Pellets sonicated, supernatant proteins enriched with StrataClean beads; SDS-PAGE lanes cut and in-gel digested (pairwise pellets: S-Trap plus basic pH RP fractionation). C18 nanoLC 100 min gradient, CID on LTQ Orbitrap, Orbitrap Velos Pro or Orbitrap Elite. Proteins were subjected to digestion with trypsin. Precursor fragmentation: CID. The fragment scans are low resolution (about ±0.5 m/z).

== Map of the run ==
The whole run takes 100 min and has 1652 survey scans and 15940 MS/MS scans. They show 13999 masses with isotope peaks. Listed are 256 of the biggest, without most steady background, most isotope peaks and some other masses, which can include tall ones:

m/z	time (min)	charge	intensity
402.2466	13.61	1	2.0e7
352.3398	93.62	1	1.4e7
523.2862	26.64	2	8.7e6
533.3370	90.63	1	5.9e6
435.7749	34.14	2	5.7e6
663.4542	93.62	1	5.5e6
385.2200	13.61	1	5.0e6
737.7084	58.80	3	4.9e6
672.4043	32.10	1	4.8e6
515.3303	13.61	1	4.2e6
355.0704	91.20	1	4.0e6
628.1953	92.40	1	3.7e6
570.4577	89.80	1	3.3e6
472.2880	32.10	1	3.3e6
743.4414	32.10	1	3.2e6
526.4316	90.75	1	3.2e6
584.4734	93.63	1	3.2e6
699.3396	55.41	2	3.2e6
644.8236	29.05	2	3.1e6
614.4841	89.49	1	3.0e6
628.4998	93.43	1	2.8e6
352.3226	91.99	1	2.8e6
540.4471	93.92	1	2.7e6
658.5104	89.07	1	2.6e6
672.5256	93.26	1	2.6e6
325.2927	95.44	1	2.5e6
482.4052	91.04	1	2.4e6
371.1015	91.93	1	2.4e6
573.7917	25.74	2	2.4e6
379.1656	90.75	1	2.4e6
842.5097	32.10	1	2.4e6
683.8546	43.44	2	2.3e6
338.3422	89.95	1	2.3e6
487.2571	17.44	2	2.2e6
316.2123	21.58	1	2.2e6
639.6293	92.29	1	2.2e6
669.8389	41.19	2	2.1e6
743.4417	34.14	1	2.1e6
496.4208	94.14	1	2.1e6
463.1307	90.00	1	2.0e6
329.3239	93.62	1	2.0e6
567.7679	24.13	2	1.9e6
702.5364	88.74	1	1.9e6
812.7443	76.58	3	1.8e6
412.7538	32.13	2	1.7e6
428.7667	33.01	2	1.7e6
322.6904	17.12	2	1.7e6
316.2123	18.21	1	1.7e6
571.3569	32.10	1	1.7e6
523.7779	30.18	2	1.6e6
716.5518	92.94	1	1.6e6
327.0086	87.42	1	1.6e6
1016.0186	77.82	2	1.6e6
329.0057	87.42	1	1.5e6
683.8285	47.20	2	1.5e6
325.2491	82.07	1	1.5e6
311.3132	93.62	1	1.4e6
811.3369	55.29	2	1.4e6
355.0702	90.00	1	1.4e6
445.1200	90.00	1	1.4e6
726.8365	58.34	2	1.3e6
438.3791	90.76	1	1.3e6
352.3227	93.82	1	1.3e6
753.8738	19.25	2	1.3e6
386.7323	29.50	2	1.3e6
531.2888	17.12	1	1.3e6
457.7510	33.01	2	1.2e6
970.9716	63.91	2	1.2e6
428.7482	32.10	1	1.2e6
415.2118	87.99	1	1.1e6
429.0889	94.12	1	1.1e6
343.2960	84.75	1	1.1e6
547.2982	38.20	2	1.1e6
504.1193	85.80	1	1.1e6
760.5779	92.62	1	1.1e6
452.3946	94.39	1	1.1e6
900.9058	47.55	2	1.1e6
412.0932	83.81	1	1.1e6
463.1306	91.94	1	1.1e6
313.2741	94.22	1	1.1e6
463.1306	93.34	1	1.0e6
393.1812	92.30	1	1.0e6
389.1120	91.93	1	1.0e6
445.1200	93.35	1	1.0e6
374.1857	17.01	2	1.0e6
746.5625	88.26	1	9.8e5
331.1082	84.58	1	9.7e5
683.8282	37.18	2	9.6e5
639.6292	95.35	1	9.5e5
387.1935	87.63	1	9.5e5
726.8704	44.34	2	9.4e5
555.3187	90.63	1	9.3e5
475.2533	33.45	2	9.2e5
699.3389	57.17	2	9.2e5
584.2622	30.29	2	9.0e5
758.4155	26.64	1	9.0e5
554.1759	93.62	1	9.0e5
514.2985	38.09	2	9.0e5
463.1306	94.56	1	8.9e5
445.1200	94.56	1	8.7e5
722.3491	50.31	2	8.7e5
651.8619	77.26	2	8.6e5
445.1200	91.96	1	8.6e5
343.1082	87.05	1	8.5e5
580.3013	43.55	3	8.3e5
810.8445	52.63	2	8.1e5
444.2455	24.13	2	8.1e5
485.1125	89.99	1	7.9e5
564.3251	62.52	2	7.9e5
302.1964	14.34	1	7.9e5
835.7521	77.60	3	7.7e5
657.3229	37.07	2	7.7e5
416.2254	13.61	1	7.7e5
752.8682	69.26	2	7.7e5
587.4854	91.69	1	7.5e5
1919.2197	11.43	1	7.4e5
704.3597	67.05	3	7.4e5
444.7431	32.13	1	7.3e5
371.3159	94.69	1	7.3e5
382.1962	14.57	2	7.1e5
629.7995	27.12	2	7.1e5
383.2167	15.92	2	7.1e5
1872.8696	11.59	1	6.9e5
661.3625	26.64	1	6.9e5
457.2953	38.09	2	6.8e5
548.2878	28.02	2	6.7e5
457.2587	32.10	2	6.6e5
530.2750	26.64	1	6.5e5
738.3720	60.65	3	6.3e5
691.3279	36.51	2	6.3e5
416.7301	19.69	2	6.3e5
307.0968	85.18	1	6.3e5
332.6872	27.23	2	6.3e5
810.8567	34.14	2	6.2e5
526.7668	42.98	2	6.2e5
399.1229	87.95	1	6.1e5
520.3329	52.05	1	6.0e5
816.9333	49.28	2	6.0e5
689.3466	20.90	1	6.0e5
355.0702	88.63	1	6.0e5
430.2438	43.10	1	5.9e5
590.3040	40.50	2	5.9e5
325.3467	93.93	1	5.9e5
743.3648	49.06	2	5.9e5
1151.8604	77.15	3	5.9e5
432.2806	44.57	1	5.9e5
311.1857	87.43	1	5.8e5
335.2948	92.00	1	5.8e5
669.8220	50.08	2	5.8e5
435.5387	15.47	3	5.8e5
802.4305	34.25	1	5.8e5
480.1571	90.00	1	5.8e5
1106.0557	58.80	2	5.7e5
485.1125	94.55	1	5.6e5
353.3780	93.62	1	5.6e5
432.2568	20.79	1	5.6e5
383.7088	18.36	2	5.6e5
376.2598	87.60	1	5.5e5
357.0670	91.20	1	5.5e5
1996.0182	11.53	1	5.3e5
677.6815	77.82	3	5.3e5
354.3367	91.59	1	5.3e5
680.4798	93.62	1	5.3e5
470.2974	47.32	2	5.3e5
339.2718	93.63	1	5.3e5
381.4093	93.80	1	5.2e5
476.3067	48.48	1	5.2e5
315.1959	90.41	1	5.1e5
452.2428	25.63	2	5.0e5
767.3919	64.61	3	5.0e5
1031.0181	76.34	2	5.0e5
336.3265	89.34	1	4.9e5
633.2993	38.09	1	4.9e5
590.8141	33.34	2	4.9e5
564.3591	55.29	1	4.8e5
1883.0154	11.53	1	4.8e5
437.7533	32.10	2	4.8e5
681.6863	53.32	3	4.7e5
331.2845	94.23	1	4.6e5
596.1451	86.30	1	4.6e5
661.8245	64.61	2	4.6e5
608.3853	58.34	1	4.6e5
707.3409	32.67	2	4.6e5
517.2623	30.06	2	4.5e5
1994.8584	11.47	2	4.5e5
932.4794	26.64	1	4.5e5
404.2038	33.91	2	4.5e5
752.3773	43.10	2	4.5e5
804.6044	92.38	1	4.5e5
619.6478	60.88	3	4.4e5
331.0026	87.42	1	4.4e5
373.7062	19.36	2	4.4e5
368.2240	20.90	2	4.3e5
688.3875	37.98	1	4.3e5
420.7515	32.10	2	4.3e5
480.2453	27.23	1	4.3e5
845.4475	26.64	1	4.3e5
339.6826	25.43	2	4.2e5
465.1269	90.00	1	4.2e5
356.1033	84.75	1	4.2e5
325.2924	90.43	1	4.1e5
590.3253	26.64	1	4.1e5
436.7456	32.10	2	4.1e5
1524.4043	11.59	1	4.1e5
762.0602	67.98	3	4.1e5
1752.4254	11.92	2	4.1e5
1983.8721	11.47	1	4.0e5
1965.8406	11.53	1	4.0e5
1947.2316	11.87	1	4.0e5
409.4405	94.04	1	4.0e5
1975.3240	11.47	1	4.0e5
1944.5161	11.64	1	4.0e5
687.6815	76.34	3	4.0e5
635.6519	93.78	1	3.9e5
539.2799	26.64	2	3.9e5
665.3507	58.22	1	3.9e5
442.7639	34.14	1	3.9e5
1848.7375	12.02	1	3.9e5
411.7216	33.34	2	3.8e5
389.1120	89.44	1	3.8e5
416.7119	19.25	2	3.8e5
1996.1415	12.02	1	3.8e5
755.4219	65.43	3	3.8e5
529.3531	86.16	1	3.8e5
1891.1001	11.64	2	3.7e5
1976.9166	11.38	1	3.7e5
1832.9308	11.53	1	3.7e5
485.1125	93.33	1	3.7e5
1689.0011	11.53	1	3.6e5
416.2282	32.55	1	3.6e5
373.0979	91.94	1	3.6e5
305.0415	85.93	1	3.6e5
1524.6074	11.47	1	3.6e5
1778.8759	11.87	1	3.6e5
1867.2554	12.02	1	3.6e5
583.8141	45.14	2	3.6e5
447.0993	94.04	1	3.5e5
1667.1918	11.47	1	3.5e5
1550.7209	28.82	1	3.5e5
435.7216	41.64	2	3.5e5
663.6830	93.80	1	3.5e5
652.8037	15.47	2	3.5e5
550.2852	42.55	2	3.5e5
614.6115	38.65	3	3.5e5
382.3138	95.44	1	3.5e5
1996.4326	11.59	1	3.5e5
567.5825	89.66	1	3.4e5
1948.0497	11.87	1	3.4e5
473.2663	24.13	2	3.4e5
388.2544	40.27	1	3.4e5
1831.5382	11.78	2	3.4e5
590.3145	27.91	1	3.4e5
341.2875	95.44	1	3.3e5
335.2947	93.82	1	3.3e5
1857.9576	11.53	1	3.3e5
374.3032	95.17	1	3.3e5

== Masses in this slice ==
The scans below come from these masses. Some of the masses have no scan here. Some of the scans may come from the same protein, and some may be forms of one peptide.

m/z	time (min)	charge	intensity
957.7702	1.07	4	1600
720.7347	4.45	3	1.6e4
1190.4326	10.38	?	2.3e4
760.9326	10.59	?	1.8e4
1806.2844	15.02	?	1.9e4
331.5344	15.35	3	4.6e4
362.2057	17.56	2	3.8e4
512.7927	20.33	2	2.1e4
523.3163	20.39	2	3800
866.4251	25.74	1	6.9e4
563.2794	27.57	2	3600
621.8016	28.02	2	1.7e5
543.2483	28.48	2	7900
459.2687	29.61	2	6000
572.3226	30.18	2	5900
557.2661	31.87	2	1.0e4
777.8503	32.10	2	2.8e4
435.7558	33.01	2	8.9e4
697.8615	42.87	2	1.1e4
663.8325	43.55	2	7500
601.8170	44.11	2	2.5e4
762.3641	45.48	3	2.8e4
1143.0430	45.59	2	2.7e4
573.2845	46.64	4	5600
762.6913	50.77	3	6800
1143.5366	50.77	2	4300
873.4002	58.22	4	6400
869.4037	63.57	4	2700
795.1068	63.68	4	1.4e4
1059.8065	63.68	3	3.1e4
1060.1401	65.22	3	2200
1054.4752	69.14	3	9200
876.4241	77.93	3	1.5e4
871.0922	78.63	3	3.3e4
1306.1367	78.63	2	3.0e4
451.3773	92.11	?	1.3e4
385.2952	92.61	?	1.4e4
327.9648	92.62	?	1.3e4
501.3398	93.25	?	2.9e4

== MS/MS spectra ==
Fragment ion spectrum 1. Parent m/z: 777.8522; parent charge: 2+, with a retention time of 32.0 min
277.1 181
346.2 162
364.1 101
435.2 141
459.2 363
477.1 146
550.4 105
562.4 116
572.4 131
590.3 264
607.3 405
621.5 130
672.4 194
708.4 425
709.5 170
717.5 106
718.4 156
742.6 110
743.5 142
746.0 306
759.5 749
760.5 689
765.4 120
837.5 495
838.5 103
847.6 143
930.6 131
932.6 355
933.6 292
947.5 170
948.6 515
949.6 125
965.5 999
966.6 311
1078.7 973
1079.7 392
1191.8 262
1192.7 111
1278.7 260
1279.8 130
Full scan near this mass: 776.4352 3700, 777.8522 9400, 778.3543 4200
Matched peaks: {"277.1": "b2", "346.2": "b3-H2O", "364.1": "b3", "435.2": "y4", "459.2": "b4-H2O", "477.1": "b4", "550.4": "y5", "562.4": "a5", "572.4": "b5-H2O", "590.3": "b5 or y6-NH3", "607.3": "y6", "708.4": "y7", "709.5": "y7+i", "718.4": "b6", "837.5": "y8", "838.5": "y8+i", "847.6": "b7", "930.6": "b8-H2O", "947.5": "y9-H2O", "948.6": "b8", "949.6": "b8+i", "965.5": "y9", "966.6": "y9+i", "1078.7": "y10", "1079.7": "y10+i", "1191.8": "y11", "1192.7": "y11+i", "1278.7": "y12", "1279.8": "y12+i"}
Best match: M[Oxidation]ESIIQETGDNSSK - 99%

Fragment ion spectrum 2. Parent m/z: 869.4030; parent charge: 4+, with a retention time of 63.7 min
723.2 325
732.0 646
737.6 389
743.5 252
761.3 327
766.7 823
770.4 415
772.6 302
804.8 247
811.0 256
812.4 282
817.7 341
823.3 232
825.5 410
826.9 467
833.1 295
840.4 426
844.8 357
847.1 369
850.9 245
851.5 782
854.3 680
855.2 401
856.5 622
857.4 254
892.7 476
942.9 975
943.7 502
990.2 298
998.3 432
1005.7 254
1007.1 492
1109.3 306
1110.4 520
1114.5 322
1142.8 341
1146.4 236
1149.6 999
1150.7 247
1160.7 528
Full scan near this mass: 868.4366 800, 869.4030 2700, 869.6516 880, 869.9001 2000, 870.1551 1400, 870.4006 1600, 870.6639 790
Matched peaks: {"743.5": "y20^3", "826.9": "y15^2", "892.7": "y16^2", "942.9": "y17^2", "1007.1": "y18^2", "1114.5": "y20^2", "1160.7": "b10"}
Best match: VPYEWSLDGISNTQTMNPASLGHDDEERANK - 90%

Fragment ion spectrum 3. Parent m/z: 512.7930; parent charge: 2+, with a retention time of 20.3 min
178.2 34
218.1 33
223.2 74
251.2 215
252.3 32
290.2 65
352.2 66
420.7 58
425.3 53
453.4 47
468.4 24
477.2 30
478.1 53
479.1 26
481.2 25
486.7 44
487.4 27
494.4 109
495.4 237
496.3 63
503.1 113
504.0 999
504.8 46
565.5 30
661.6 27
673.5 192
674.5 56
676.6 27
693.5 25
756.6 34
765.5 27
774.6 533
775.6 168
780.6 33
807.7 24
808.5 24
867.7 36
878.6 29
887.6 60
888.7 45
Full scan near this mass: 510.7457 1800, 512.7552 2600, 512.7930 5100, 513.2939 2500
Matched peaks: {"218.1": "y2", "223.2": "a2", "251.2": "b2", "352.2": "b3", "504.0": "precursor-H2O^2", "673.5": "y7", "674.5": "y7+i", "756.6": "y8-H2O", "774.6": "y8", "775.6": "y8+i", "807.7": "b8", "878.6": "b9", "887.6": "y9"}
Best match: HLTPSASIAK - 99%

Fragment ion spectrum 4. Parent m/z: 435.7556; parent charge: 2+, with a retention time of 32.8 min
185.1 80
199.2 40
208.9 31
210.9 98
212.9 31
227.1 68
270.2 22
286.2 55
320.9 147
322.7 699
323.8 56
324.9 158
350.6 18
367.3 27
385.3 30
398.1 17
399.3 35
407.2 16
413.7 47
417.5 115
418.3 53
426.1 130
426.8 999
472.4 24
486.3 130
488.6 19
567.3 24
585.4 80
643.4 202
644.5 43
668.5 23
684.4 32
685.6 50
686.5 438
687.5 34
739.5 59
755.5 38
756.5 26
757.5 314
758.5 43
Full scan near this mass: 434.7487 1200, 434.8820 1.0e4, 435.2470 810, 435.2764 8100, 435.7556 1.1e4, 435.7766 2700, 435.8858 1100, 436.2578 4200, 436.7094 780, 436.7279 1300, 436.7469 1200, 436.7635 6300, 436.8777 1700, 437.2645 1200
Matched peaks: {"286.2": "b3", "399.3": "b4", "426.8": "precursor-H2O^2", "567.3": "y5-H2O", "585.4": "y5", "668.5": "a7"}
Best match: GN[Deamidated]ILTVPR - 20%; or LATIPMPK - 5%
More than one sequence is compatible with the scan.

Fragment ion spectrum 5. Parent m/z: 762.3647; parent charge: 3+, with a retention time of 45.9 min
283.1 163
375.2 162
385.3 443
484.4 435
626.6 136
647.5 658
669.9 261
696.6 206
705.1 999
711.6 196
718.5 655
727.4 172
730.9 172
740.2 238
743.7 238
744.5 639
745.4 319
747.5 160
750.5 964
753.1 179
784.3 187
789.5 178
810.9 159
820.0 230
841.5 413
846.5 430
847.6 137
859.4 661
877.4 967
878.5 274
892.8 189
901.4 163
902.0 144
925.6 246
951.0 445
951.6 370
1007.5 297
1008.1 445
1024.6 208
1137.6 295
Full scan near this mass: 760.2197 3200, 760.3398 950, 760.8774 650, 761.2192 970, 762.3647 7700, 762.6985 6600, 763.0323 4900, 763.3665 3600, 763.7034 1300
Matched peaks: {"375.2": "a6", "385.3": "y3", "484.4": "y4", "626.6": "b15^2", "647.5": "y5", "669.9": "b16^2", "705.1": "y13^2", "711.6": "b17-H2O^2", "718.5": "y6", "784.3": "b19^2", "789.5": "y7", "810.9": "b20-H2O^2", "820.0": "b20^2", "841.5": "y16^2", "846.5": "y8", "847.6": "y8+i", "859.4": "b12-H2O", "877.4": "b12", "878.5": "b12+i", "901.4": "b21^2", "951.0": "b22^2", "1007.5": "b23^2", "1137.6": "b14"}
Best match: SSGGGGGGSSSVPYNSTGAAYVIPR - 90%

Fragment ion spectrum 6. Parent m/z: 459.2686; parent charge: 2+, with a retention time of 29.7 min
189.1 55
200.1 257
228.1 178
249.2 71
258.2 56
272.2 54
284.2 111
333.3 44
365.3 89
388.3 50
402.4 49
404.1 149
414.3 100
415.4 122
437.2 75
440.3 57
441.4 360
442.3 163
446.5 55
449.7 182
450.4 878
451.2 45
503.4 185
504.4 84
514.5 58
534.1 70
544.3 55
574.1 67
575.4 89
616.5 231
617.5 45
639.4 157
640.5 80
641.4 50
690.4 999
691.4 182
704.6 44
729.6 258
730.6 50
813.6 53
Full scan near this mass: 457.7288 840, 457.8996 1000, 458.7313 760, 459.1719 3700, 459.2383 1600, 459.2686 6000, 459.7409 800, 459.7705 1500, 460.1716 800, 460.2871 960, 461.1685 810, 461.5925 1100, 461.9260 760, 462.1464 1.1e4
Matched peaks: {"189.1": "b2", "284.2": "b3-H2O", "333.3": "y3", "365.3": "y7^2", "415.4": "b4", "450.4": "precursor-H2O^2", "503.4": "y5", "504.4": "y5+i", "514.5": "b5", "616.5": "y6", "617.5": "y6+i", "729.6": "y7", "730.6": "y7+i", "813.6": "y8-NH3"}
Best match: STILVAEGK - 99%

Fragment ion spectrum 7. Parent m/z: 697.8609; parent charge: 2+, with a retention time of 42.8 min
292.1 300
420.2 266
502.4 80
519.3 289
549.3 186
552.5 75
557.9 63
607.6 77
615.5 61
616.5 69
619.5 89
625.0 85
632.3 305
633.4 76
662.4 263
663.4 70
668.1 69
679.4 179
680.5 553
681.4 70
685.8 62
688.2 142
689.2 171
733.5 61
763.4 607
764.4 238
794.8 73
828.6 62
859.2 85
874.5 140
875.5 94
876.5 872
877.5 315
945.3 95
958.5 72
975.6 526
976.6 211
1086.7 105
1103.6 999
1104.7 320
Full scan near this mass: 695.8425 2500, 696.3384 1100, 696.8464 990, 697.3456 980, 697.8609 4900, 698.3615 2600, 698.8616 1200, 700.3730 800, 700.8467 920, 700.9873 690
Matched peaks: {"292.1": "b2", "420.2": "b3 or y4", "502.4": "b4-NH3", "519.3": "b4", "549.3": "y5", "552.5": "y10^2", "615.5": "b5-NH3", "616.5": "y11^2", "632.3": "b5", "633.4": "b5+i", "662.4": "y6", "663.4": "y6+i", "733.5": "b6", "763.4": "y7", "764.4": "y7+i", "828.6": "b7-H2O", "876.5": "y8", "877.5": "y8+i", "975.6": "y9", "976.6": "y9+i", "1086.7": "y10-NH3", "1103.6": "y10", "1104.7": "y10+i"}
Best match: YQQVITLEDGTK - 99%

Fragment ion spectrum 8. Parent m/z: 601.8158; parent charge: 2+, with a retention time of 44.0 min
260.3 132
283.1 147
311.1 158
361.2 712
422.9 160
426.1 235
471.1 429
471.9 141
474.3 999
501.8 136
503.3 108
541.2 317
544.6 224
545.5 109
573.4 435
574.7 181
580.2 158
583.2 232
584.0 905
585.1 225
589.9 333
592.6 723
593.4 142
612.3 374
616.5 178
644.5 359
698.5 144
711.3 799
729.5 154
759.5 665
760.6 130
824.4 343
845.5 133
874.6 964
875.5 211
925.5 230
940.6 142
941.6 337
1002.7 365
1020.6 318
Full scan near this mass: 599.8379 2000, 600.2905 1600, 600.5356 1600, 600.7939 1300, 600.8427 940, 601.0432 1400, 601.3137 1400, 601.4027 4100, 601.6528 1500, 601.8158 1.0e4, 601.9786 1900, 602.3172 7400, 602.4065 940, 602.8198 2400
Matched peaks: {"260.3": "y2", "311.1": "b4-H2O", "361.2": "y3", "426.1": "b5-H2O", "474.3": "y4", "501.8": "y10^2", "541.2": "b6-H2O", "573.4": "y5", "592.6": "precursor-H2O^2", "612.3": "b7-H2O", "644.5": "y6", "711.3": "b8-H2O", "729.5": "b8", "759.5": "y7", "760.6": "y7+i", "874.6": "y8", "875.5": "y8+i", "925.5": "b10-H2O", "1002.7": "y10"}
Best match: EAGADDAVLTIK - 99%

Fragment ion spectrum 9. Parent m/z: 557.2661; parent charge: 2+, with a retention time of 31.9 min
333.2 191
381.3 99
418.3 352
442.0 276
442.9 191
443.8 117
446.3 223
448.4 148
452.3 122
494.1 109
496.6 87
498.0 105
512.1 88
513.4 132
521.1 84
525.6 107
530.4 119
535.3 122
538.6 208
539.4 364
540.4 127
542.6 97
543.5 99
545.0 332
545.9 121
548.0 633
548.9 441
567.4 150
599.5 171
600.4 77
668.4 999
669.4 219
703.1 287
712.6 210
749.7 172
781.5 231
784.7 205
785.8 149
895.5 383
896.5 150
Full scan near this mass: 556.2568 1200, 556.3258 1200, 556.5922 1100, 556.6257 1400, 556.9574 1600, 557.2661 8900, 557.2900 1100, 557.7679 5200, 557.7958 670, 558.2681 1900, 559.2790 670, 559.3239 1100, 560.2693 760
Matched peaks: {"333.2": "b3", "381.3": "y3", "446.3": "b4", "448.4": "y8^2", "452.3": "y4", "530.4": "b5-NH3", "548.0": "precursor-H2O^2", "567.4": "y5", "668.4": "y6", "669.4": "y6+i", "781.5": "y7", "895.5": "y8", "896.5": "y8+i"}
Best match: FANITDASM[Oxidation]K - 99%

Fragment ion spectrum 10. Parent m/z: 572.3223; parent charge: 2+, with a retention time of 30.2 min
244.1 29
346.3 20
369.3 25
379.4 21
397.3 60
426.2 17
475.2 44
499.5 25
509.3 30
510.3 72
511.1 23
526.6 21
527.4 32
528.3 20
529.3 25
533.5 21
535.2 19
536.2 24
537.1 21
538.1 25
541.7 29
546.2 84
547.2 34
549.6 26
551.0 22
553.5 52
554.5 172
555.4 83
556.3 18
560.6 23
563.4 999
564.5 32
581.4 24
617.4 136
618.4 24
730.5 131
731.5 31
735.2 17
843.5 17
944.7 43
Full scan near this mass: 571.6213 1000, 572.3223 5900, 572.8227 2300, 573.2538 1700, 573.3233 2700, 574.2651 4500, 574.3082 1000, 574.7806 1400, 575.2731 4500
Matched peaks: {"346.3": "y3", "397.3": "b4-NH3", "475.2": "y4", "509.3": "b5-H2O", "510.3": "b5-NH3", "511.1": "b5-NH3+i", "527.4": "b5", "529.3": "y5-NH3", "546.2": "y5", "547.2": "y5+i", "563.4": "precursor-H2O^2", "581.4": "b6-NH3", "617.4": "y6", "618.4": "y6+i", "730.5": "y7", "731.5": "y7+i", "944.7": "y9"}
Best match: QATILAAEAQK - 99%

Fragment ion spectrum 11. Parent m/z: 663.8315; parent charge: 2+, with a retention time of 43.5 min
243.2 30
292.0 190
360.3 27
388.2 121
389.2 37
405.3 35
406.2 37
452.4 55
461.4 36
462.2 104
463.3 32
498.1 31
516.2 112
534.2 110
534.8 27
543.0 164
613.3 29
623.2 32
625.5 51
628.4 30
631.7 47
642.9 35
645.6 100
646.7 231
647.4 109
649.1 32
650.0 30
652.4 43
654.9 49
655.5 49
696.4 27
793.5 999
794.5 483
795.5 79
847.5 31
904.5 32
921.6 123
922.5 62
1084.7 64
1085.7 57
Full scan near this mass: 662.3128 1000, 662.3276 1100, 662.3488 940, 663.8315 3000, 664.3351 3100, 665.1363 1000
Matched peaks: {"243.2": "b2", "388.2": "b3-H2O", "389.2": "b3-H2O+i", "406.2": "b3", "461.4": "y8^2", "462.2": "y4", "463.3": "y4+i", "516.2": "b4-H2O", "534.2": "b4", "543.0": "y9^2", "613.3": "b5-H2O", "625.5": "y5", "654.9": "precursor-H2O^2", "696.4": "y6", "793.5": "y7", "794.5": "y7+i", "847.5": "b7-H2O", "904.5": "y8-NH3", "921.6": "y8", "922.5": "y8+i", "1084.7": "y9"}
Best match: ELYQPAYDVTK - 99%

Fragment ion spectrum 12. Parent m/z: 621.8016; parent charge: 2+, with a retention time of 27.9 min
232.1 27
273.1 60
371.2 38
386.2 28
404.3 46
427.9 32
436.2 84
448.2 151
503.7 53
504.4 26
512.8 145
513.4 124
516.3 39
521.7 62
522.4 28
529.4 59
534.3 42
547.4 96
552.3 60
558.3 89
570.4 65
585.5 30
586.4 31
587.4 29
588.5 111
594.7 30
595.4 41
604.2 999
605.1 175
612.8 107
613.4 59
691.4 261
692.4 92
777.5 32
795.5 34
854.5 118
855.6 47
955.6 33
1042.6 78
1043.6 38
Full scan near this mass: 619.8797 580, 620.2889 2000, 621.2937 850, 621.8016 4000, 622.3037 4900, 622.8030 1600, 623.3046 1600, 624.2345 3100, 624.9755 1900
Matched peaks: {"232.1": "y2", "371.2": "b4-H2O", "427.9": "y8^2", "448.2": "y4", "512.8": "y10-H2O^2", "529.4": "y5-H2O", "534.3": "b5-H2O", "547.4": "y5", "552.3": "b5", "586.4": "y6-H2O", "604.2": "y6", "605.1": "y6+i", "612.8": "precursor-H2O^2", "691.4": "y7", "692.4": "y7+i", "777.5": "b8-H2O", "795.5": "b8", "854.5": "y8", "855.6": "y8+i", "955.6": "y9", "1042.6": "y10", "1043.6": "y10+i"}
Best match: ISSTYSGVTDGR - 99%

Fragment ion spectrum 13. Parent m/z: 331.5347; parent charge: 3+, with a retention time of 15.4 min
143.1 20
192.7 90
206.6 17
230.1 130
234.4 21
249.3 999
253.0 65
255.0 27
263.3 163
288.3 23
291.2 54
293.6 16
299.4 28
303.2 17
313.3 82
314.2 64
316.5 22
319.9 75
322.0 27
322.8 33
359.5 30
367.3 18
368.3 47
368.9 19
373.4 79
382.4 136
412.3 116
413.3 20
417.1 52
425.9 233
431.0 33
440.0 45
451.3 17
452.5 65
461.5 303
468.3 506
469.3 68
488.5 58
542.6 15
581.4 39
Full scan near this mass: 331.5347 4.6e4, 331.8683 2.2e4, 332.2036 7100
Matched peaks: {"263.3": "b5^2", "291.2": "y5^2", "412.3": "b4", "413.3": "b4+i", "468.3": "y4", "469.3": "y4+i", "581.4": "y5"}
Best match: LAARLTGYK - 95%

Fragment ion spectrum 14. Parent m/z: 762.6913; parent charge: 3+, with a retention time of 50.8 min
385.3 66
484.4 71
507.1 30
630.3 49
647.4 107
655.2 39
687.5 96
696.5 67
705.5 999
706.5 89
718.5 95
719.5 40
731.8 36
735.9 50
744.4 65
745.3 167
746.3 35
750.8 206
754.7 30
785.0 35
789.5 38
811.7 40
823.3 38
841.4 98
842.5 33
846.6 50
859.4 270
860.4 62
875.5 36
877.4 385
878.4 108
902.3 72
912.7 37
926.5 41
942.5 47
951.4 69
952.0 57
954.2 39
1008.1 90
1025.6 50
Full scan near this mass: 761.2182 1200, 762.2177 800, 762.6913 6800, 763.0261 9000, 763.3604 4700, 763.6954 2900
Relative to scan 5, this peptide measures about 0.98 Da heavier. Shared peaks include scan 5's b12, y3, y4, y5, y6, y7, y8 and y13^2.
Matched peaks: {"385.3": "y3", "484.4": "y4", "647.4": "y5", "705.5": "y13^2", "718.5": "y6", "719.5": "y6+i", "785.0": "b19^2", "789.5": "y7", "846.6": "y8", "859.4": "b12-H2O", "860.4": "b12-H2O+i", "877.4": "b12", "878.4": "b12+i", "1008.1": "b23^2"}
Best match: SSGGGGGGSSSVPYN[Deamidated]STGAAYVIPR - 85%

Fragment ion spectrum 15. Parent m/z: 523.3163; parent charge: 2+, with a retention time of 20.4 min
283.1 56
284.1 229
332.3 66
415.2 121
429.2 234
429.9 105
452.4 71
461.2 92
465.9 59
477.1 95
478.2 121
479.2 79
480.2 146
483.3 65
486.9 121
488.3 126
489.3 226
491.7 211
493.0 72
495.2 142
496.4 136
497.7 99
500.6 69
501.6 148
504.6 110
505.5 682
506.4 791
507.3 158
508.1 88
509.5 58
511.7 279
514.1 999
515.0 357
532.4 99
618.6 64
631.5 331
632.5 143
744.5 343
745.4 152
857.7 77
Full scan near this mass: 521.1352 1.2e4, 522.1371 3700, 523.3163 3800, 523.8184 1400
Relative to scan 6, the neutral mass is about 128.10 Da heavier. Recurring here: that scan's b4. Moved by the same mass: that scan's y3 to 461.2 (y4 here), y5 to 631.5 (y6 here), y6 to 744.5 (y7 here), y7 to 857.7 (y8 here).
Matched peaks: {"284.1": "b3-H2O", "332.3": "y3", "415.2": "b4", "461.2": "y4", "480.2": "y9^2", "514.1": "precursor-H2O^2", "532.4": "y5", "631.5": "y6", "632.5": "y6+i", "744.5": "y7", "745.4": "y7+i", "857.7": "y8"}
Best match: STILVAEGKK - 99%

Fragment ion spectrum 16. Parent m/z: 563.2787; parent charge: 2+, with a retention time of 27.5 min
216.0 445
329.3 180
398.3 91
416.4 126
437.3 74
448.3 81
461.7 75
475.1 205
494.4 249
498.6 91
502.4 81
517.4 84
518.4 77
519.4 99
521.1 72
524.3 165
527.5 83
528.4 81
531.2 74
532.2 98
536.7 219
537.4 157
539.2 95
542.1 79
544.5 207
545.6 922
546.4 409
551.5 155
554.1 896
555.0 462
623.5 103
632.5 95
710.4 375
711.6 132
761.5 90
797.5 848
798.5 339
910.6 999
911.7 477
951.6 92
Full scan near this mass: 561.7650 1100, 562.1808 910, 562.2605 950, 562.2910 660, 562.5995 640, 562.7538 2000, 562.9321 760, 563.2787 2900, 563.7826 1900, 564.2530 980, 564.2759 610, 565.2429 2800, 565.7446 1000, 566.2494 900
Matched peaks: {"216.0": "b2", "329.3": "b3", "398.3": "b4-H2O", "416.4": "b4", "437.3": "y3", "494.4": "y4", "554.1": "precursor-H2O^2", "623.5": "y5", "632.5": "b6", "710.4": "y6", "711.6": "y6+i", "797.5": "y7", "798.5": "y7+i", "910.6": "y8", "911.7": "y8+i", "951.6": "b9"}
Best match: SQLSSEGYVR - 99%

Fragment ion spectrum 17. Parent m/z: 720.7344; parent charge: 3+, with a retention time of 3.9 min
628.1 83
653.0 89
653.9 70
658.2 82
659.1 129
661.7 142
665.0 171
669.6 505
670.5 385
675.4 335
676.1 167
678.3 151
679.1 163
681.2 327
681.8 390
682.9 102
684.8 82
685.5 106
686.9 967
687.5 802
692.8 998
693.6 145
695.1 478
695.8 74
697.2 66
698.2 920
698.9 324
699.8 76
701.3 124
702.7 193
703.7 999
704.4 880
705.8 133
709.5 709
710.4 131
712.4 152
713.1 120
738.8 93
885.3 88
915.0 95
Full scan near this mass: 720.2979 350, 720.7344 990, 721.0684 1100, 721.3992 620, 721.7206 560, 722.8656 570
Matched peaks: no ion series assigned
Best match: no reliable match

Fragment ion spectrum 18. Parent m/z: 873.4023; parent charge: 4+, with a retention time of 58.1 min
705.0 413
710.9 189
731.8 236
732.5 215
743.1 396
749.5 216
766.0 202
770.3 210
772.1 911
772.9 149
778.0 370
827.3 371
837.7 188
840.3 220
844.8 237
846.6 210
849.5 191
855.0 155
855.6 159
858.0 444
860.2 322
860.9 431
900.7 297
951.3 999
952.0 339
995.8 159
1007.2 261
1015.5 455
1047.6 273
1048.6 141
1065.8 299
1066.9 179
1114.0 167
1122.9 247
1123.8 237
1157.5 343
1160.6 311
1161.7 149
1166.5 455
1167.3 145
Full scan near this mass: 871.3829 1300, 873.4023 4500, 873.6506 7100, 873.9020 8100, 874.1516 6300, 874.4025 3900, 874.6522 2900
Compared with scan 2, this peptide measures about 16.00 Da heavier. The peaks in common include that scan's b10 and y15^2. Moved by the same mass, divided by the ion's charge: scan 2's y16^2 to 900.7, y17^2 to 951.3, y20^2 to 1122.9.
Matched peaks: {"710.9": "y19^3", "778.0": "y21^3", "827.3": "y15^2", "846.6": "b15^2", "900.7": "y16^2", "951.3": "y17^2", "1047.6": "b9", "1048.6": "b9+i", "1065.8": "y19^2", "1122.9": "y20^2", "1160.6": "b10", "1161.7": "b10+i", "1166.5": "y21^2"}
Best match: VPYEWSLDGISNTQTM[Oxidation]NPASLGHDDEERANK - 90%

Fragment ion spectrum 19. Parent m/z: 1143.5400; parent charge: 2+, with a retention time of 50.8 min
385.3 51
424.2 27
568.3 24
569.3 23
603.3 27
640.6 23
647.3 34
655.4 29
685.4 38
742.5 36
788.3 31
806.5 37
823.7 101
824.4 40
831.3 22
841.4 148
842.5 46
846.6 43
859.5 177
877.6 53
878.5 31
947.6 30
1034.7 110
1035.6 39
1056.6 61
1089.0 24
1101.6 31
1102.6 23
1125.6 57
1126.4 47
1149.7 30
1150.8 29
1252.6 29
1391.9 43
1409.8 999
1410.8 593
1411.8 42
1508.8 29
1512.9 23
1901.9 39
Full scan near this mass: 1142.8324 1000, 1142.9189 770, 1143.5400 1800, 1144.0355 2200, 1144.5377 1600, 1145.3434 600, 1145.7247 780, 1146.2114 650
Matched peaks: {"846.6": "y8", "859.5": "b12-H2O", "877.6": "b12", "878.5": "b12+i", "947.6": "y9", "1034.7": "y10", "1035.6": "y10+i", "1056.6": "y23^2", "1149.7": "y11", "1252.6": "b15", "1391.9": "y13-H2O", "1409.8": "y13", "1410.8": "y13+i", "1508.8": "y14", "1901.9": "b22"}
Best match: SSGGGGGGSSSVPYN[Deamidated]STGAAYVIPR - 90%

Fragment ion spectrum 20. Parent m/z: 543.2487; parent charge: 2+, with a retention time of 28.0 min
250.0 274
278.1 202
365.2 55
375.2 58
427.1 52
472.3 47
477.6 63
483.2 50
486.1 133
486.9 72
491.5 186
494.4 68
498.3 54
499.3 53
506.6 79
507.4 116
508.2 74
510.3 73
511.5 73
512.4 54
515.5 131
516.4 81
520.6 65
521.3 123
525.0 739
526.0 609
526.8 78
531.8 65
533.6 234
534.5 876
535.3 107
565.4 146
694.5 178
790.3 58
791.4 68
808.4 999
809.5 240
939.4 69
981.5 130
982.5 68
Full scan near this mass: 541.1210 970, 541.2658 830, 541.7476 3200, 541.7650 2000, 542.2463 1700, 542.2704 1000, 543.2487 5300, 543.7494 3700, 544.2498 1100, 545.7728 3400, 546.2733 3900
Matched peaks: {"250.0": "a2", "278.1": "b2", "365.2": "y3", "375.2": "b3-NH3", "494.4": "y4", "521.3": "b4", "534.5": "precursor-H2O^2", "565.4": "y5", "694.5": "y6", "790.3": "y7-H2O", "791.4": "y7-NH3", "808.4": "y7", "809.5": "y7+i", "939.4": "b8"}
Best match: NYNEAEFAK - 99%

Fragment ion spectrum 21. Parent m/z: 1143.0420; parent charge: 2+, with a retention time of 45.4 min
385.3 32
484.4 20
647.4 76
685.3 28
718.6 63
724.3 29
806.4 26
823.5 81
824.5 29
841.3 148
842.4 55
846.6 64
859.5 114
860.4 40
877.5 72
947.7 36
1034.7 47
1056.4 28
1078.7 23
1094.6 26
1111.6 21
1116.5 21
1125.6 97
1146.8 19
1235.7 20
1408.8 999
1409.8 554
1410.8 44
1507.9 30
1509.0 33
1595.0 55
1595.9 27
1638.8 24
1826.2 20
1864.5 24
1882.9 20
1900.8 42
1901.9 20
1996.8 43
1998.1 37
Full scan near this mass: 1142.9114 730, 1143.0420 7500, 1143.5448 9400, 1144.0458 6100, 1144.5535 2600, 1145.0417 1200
The same neutral mass as scan 5, at another charge and at about the same time. Recurring here: that scan's b12, y4, y5, y6, y8 and y16^2.
Matched peaks: {"484.4": "y4", "647.4": "y5", "718.6": "y6", "841.3": "y16^2", "846.6": "y8", "859.5": "b12-H2O", "860.4": "b12-H2O+i", "877.5": "b12", "947.7": "y9", "1034.7": "y10", "1408.8": "y13", "1409.8": "y13+i", "1507.9": "y14", "1509.0": "y14+i", "1595.0": "y15", "1595.9": "y15+i", "1638.8": "b20", "1882.9": "b22-H2O", "1900.8": "b22", "1901.9": "b22+i"}
Best match: SSGGGGGGSSSVPYNSTGAAYVIPR - 99%

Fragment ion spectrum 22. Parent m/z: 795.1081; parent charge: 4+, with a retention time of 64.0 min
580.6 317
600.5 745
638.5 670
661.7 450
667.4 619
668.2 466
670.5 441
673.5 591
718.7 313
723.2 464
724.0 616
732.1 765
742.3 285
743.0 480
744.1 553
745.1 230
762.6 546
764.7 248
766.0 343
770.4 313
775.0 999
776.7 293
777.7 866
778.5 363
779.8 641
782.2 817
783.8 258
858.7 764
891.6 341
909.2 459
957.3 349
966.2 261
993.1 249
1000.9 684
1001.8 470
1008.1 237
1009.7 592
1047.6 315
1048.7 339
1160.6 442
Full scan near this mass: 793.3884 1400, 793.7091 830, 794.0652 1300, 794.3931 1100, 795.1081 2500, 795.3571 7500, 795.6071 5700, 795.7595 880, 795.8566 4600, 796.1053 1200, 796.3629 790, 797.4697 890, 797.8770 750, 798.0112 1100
Relative to scan 18, this peptide measures about 313.18 Da lighter. The peaks in common include scan 18's b9 and b10. Shifted by that mass, divided by the ion's charge: scan 18's y19^2 to 909.2 (y16^2 here), y20^2 to 966.2 (y17^2 here), y21^2 to 1009.7 (y18^2 here), y21^3 to 673.5 (y18^3 here).
Matched peaks: {"673.5": "y18^3", "858.7": "y15^2", "909.2": "y16^2", "966.2": "y17^2", "1009.7": "y18^2", "1047.6": "b9", "1160.6": "b10"}
Best match: VPYEWSLDGISNTQTM[Oxidation]NPASLGHDDEER - 90%

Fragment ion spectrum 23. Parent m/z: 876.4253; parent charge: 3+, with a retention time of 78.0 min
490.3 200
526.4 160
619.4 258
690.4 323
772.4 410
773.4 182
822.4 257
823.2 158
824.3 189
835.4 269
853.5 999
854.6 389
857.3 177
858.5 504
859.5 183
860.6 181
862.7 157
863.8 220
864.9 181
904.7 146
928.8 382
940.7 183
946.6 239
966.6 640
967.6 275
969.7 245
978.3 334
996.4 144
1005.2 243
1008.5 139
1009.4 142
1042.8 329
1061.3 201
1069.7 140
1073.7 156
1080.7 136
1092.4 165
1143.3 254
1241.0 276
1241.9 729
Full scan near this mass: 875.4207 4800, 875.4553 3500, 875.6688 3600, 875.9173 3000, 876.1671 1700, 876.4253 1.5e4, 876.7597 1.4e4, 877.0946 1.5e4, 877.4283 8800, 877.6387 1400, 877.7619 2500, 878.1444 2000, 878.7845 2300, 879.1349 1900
Matched peaks: {"490.3": "y4", "619.4": "y5", "690.4": "y6", "772.4": "b7", "773.4": "b7+i", "822.4": "b16-H2O^2", "853.5": "y7", "854.6": "y7+i", "928.8": "y17^2", "966.6": "y8", "967.6": "y8+i", "969.7": "b18^2", "978.3": "y18^2", "1005.2": "b19^2", "1042.8": "y19^2", "1069.7": "b20^2", "1092.4": "y20^2", "1143.3": "b21^2"}
Best match: ESDIVEVVSDTTDGTILYAEM[Oxidation]PVK - 90%

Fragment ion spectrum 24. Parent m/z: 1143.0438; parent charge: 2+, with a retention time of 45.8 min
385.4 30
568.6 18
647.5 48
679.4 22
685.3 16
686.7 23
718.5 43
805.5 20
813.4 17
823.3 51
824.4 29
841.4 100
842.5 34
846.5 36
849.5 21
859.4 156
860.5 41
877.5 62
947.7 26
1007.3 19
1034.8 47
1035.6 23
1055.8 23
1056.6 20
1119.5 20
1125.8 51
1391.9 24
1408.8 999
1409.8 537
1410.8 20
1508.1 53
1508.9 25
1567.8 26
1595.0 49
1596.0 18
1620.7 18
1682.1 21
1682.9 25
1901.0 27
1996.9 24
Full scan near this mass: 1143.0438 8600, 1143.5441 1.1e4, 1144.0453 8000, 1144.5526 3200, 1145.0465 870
The same neutral mass as scan 5, in a different charge state and at about the same time. The peaks in common include scan 5's b12, y5, y6, y8 and y16^2.
Matched peaks: {"647.5": "y5", "718.5": "y6", "841.4": "y16^2", "846.5": "y8", "849.5": "a12", "859.4": "b12-H2O", "860.5": "b12-H2O+i", "877.5": "b12", "947.7": "y9", "1034.8": "y10", "1035.6": "y10+i", "1119.5": "b14-H2O", "1391.9": "y13-NH3", "1408.8": "y13", "1409.8": "y13+i", "1508.1": "y14", "1567.8": "b19", "1595.0": "y15", "1596.0": "y15+i", "1620.7": "b20-H2O", "1682.1": "y16", "1682.9": "y16+i", "1901.0": "b22"}
Best match: SSGGGGGGSSSVPYNSTGAAYVIPR - 99%

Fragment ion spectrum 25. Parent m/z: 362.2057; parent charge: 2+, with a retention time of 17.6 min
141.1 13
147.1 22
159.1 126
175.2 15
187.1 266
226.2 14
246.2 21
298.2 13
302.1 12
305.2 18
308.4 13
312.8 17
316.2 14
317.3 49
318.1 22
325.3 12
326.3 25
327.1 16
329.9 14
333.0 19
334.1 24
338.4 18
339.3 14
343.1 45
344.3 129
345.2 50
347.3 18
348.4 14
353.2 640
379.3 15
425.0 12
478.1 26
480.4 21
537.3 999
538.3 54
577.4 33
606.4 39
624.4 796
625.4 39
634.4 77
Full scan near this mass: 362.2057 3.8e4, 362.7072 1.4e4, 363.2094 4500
Matched peaks: {"147.1": "y1", "159.1": "a2", "187.1": "b2", "246.2": "y2", "317.3": "y3", "353.2": "precursor-H2O^2", "478.1": "b5", "480.4": "y4", "537.3": "y5", "538.3": "y5+i", "577.4": "b6", "606.4": "y6-H2O", "624.4": "y6", "625.4": "y6+i"}
Best match: VSGYAVK - 99%

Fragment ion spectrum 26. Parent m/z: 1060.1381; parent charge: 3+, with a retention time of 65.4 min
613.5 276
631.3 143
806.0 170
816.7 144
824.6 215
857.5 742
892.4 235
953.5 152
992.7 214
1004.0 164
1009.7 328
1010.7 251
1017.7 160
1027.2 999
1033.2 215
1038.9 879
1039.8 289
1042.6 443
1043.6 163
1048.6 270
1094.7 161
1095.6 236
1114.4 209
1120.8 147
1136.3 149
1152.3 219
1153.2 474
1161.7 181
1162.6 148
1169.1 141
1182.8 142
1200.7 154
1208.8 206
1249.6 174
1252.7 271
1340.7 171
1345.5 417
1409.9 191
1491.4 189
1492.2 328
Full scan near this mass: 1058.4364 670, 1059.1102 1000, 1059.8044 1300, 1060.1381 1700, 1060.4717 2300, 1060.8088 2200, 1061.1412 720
Matched peaks: {"613.5": "y11^2", "857.5": "y7", "1009.7": "y18^2", "1027.2": "y27^3", "1161.7": "b21^2", "1249.6": "b23-H2O^2", "1252.7": "y23^2", "1340.7": "y12", "1345.5": "y24^2"}
Best match: VPYEWSLDGISNTQTM[Oxidation]N[Deamidated]PASLGHDDEER - 45%; or VPYEWSLDGISN[Deamidated]TQTM[Oxidation]NPASLGHDDEER - 15%; or VPYEWSLDGISNTQ[Deamidated]TM[Oxidation]NPASLGHDDEER - 15%
Too few site-determining ions to place the modification firmly.

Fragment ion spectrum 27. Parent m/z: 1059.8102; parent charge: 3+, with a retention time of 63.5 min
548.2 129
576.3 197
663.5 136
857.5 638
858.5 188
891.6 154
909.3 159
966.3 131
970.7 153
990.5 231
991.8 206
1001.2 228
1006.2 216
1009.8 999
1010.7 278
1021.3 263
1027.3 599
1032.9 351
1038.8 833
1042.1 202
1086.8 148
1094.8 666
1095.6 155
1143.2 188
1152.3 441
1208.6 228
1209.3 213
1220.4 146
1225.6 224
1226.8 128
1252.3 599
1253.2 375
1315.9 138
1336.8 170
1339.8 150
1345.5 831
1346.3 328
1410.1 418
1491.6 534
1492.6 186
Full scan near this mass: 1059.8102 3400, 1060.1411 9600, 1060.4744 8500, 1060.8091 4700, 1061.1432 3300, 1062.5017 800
The same neutral mass as scan 22, in a different charge state and at about the same time. The peaks in common include that scan's y16^2, y17^2 and y18^2.
Matched peaks: {"548.2": "y4", "663.5": "y5", "857.5": "y7", "909.3": "y16^2", "966.3": "y17^2", "970.7": "y8", "990.5": "b8", "1009.8": "y18^2", "1027.3": "y27^3", "1094.8": "y20^2", "1143.2": "y21-H2O^2", "1152.3": "y21^2", "1208.6": "y22^2 or y11-NH3", "1225.6": "y11", "1226.8": "y11+i", "1252.3": "y23^2", "1315.9": "b24^2", "1339.8": "y12", "1345.5": "y24^2", "1491.6": "y26^2"}
Best match: VPYEWSLDGISNTQTM[Oxidation]NPASLGHDDEER - 99%

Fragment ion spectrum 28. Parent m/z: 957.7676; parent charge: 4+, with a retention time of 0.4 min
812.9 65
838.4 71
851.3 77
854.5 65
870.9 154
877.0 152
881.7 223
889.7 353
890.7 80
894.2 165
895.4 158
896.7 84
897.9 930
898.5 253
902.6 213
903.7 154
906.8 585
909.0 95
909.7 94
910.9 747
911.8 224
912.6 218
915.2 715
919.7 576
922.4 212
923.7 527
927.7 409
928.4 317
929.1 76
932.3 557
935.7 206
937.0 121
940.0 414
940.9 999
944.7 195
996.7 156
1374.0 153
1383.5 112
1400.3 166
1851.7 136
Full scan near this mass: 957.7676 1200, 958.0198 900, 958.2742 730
Matched peaks: no ion series assigned
Best match: no reliable match

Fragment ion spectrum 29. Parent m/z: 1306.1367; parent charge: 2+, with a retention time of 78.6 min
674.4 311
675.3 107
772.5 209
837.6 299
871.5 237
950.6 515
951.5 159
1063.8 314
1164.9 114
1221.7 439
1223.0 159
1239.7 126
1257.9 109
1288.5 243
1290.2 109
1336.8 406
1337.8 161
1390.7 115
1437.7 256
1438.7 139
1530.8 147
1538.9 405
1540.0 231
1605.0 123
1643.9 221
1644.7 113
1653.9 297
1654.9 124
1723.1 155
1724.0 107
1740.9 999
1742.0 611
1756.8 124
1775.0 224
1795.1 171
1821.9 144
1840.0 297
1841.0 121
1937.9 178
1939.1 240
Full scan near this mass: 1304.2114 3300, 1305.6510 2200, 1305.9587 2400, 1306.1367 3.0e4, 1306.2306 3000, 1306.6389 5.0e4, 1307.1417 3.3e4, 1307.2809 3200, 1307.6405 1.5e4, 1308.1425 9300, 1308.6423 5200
Compared with scan 23, this peptide measures about 16.00 Da lighter. The peaks in common include that scan's b7. Moved by the same mass: that scan's y6 to 674.4, y7 to 837.6, y8 to 950.6.
Matched peaks: {"674.4": "y6", "675.3": "y6+i", "772.5": "b7", "837.6": "y7", "871.5": "b8", "950.6": "y8", "951.5": "y8+i", "1063.8": "y9", "1221.7": "y11", "1336.8": "y12", "1337.8": "y12+i", "1390.7": "b13", "1437.7": "y13", "1438.7": "y13+i", "1530.8": "b15-H2O", "1538.9": "y14", "1540.0": "y14+i", "1643.9": "b16-H2O", "1653.9": "y15", "1654.9": "y15+i", "1740.9": "y16", "1742.0": "y16+i", "1775.0": "b17", "1821.9": "y17-H2O", "1840.0": "y17", "1841.0": "y17+i", "1937.9": "b18", "1939.1": "y18"}
Best match: ESDIVEVVSDTTDGTILYAEMPVK - 99%

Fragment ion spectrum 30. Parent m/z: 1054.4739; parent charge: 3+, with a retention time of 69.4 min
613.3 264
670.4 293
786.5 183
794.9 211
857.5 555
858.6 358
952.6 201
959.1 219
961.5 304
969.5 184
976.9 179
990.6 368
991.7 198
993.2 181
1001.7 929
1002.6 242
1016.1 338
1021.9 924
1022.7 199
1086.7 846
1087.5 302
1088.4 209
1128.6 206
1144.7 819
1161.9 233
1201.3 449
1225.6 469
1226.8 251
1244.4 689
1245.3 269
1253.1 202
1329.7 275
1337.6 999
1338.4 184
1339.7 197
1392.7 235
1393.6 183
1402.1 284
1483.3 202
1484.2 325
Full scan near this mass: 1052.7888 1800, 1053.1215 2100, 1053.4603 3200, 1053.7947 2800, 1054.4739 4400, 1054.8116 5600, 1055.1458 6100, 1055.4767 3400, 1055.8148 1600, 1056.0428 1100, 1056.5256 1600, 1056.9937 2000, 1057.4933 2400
Relative to scan 27, the neutral mass is about 16.01 Da lighter. Recurring here: that scan's b8, y7, y11 and y12. Moved by the same mass, divided by the ion's charge: that scan's y18^2 to 1001.7, y20^2 to 1086.7, y23^2 to 1244.4, y24^2 to 1337.6, y26^2 to 1483.3.
Matched peaks: {"613.3": "y11^2", "670.4": "y12^2", "786.5": "y14^2", "857.5": "y7", "858.6": "y7+i", "952.6": "y8-H2O", "990.6": "b8", "991.7": "b8+i", "1001.7": "y18^2", "1021.9": "y27^3", "1086.7": "y20^2", "1128.6": "y10", "1225.6": "y11", "1244.4": "y23^2", "1337.6": "y24^2", "1339.7": "y12", "1392.7": "y25-H2O^2", "1402.1": "y25^2", "1483.3": "y26^2"}
Best match: VPYEWSLDGISNTQTMNPASLGHDDEER - 90%

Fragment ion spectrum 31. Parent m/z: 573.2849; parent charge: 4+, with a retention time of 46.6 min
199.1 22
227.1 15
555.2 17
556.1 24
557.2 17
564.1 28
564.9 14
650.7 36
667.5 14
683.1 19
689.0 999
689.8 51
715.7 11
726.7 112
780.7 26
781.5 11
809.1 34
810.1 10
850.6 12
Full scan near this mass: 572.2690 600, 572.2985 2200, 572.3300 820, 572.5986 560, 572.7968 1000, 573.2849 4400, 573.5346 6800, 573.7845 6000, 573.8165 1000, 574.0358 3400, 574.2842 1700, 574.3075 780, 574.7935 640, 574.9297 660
Matched peaks: {"199.1": "a2", "556.1": "y9^2", "689.0": "y17^3", "726.7": "y18^3"}
Best match: LIDAM[Oxidation]EHPEKPEYANFTIR - 90%

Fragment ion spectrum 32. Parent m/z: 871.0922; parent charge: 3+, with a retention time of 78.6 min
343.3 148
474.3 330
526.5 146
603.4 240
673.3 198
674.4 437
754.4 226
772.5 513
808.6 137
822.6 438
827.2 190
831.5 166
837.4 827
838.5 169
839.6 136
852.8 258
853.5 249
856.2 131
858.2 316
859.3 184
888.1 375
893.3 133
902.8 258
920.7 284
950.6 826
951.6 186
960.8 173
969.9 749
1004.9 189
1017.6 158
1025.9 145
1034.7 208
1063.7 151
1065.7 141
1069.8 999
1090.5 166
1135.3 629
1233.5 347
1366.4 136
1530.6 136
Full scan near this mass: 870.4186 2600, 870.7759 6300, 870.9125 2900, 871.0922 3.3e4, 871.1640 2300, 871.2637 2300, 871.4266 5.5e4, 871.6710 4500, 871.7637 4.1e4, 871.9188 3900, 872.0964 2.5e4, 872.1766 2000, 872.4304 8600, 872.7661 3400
The same neutral mass as scan 29, at another charge and at about the same time. The peaks in common include scan 29's b7, y6, y7, y8 and y9.
Matched peaks: {"343.3": "y3", "474.3": "y4", "603.4": "y5", "673.3": "b6", "674.4": "y6", "754.4": "b7-H2O", "772.5": "b7", "822.6": "b16-H2O^2", "831.5": "b16^2", "837.4": "y7", "838.5": "y7+i", "853.5": "b8-H2O", "888.1": "b17^2", "920.7": "y17^2", "950.6": "y8", "951.6": "y8+i", "969.9": "b18^2 or y18^2", "1004.9": "b19^2", "1034.7": "y19^2", "1063.7": "y9", "1069.8": "b20^2", "1135.3": "b21^2", "1233.5": "b23^2", "1530.6": "b15-H2O"}
Best match: ESDIVEVVSDTTDGTILYAEMPVK - 90%

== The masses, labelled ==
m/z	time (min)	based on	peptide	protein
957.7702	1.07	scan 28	not assigned	-
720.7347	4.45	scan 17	not assigned	-
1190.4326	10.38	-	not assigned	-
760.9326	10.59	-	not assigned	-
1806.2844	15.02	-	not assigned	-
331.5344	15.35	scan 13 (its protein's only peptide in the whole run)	LAARLTGYK	nusA (rests on one peptide)
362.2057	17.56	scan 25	VSGYAVK	Formate acetyltransferase (A0A1M5ZWD1)
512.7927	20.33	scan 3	HLTPSASIAK	Oligopeptide transport system permease protein (A0A1M5QFG9)
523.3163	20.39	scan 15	STILVAEGKK	Regulator of protease activity HflC, stomatin/prohibitin superfamily (A0A1M6AJH2)
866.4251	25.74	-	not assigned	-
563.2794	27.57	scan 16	SQLSSEGYVR	asparagine synthase (glutamine-hydrolyzing) (A0A1M5XV30)
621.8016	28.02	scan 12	ISSTYSGVTDGR	Uncharacterized protein (A0A1M5Z7X2)
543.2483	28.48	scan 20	NYNEAEFAK	asparagine synthase (glutamine-hydrolyzing) (A0A1M5XV30)
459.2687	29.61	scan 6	STILVAEGK	Regulator of protease activity HflC, stomatin/prohibitin superfamily (A0A1M6AJH2)
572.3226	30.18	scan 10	QATILAAEAQK	Regulator of protease activity HflC, stomatin/prohibitin superfamily (A0A1M6AJH2)
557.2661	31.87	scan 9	FANITDASM[Oxidation]K	Oligopeptide transport system permease protein (A0A1M5QFG9)
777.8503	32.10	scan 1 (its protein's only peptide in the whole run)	M[Oxidation]ESIIQETGDNSSK	Multiple sugar transport system permease protein (A0A1M5V309) (rests on one peptide)
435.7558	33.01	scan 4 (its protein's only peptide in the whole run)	GN[Deamidated]ILTVPR (only a guess)	rimM, if the peptide is right (rests on one peptide)
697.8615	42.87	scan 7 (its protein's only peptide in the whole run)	YQQVITLEDGTK	Uncharacterized protein (A0A1M5QJ88) (rests on one peptide)
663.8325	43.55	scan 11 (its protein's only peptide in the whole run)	ELYQPAYDVTK	pnp (rests on one peptide)
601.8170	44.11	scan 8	EAGADDAVLTIK	Regulator of protease activity HflC, stomatin/prohibitin superfamily (A0A1M6AJH2)
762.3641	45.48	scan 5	SSGGGGGGSSSVPYNSTGAAYVIPR	Uncharacterized protein (A0A1M5Z7X2)
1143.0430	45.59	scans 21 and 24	SSGGGGGGSSSVPYNSTGAAYVIPR	Uncharacterized protein (A0A1M5Z7X2)
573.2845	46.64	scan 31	LIDAM[Oxidation]EHPEKPEYANFTIR	Formate acetyltransferase (A0A1M5ZWD1)
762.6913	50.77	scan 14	SSGGGGGGSSSVPYN[Deamidated]STGAAYVIPR	Uncharacterized protein (A0A1M5Z7X2)
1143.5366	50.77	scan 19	SSGGGGGGSSSVPYN[Deamidated]STGAAYVIPR	Uncharacterized protein (A0A1M5Z7X2)
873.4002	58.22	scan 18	VPYEWSLDGISNTQTM[Oxidation]NPASLGHDDEERANK	Formate acetyltransferase (A0A1M5ZWD1)
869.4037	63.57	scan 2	VPYEWSLDGISNTQTMNPASLGHDDEERANK	Formate acetyltransferase (A0A1M5ZWD1)
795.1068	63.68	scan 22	VPYEWSLDGISNTQTM[Oxidation]NPASLGHDDEER	Formate acetyltransferase (A0A1M5ZWD1)
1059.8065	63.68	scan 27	VPYEWSLDGISNTQTM[Oxidation]NPASLGHDDEER	Formate acetyltransferase (A0A1M5ZWD1)
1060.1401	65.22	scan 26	VPYEWSLDGISNTQTM[Oxidation]N[Deamidated]PASLGHDDEER (only a guess)	Formate acetyltransferase (A0A1M5ZWD1), if the peptide is right
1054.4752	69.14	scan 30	VPYEWSLDGISNTQTMNPASLGHDDEER	Formate acetyltransferase (A0A1M5ZWD1)
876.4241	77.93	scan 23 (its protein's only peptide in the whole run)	ESDIVEVVSDTTDGTILYAEM[Oxidation]PVK	efp (rests on one peptide)
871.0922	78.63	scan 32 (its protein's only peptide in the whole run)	ESDIVEVVSDTTDGTILYAEMPVK	efp (rests on one peptide)
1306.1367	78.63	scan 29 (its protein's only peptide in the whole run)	ESDIVEVVSDTTDGTILYAEMPVK	efp (rests on one peptide)
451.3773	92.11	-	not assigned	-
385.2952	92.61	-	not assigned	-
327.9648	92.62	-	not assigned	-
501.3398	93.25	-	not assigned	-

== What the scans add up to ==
- Scans 2, 18, 22, 25, 27, 30 and 31: 4 peptides of Formate acetyltransferase (SAMN02745229_02783, A0A1M5ZWD1, Butyrivibrio fibrisolvens). These scans cover residues 662-692 and 718-743 of its 764 residues. Scan 26 may belong here too.
- Scans 3 and 9: 2 peptides of Oligopeptide transport system permease protein (SAMN02745229_00301, A0A1M5QFG9, Butyrivibrio fibrisolvens). These scans cover residues 80-99 of its 326 residues.
- Scans 5, 12, 14, 19, 21 and 24: 2 peptides of Uncharacterized protein (SAMN02745229_02035, A0A1M5Z7X2, Butyrivibrio fibrisolvens). These scans cover residues 59-83 and 90-101 of its 208 residues.
- Scans 6, 8, 10 and 15: 4 peptides of Regulator of protease activity HflC, stomatin/prohibitin superfamily (SAMN02745229_02980, A0A1M6AJH2, Butyrivibrio fibrisolvens). These scans cover residues 197-206, 218-228 and 258-269 of its 311 residues.
- Scans 16 and 20: 2 peptides of asparagine synthase (glutamine-hydrolyzing) (SAMN02745229_01329, A0A1M5XV30, Butyrivibrio fibrisolvens). These scans cover residues 300-308 and 432-441 of its 627 residues.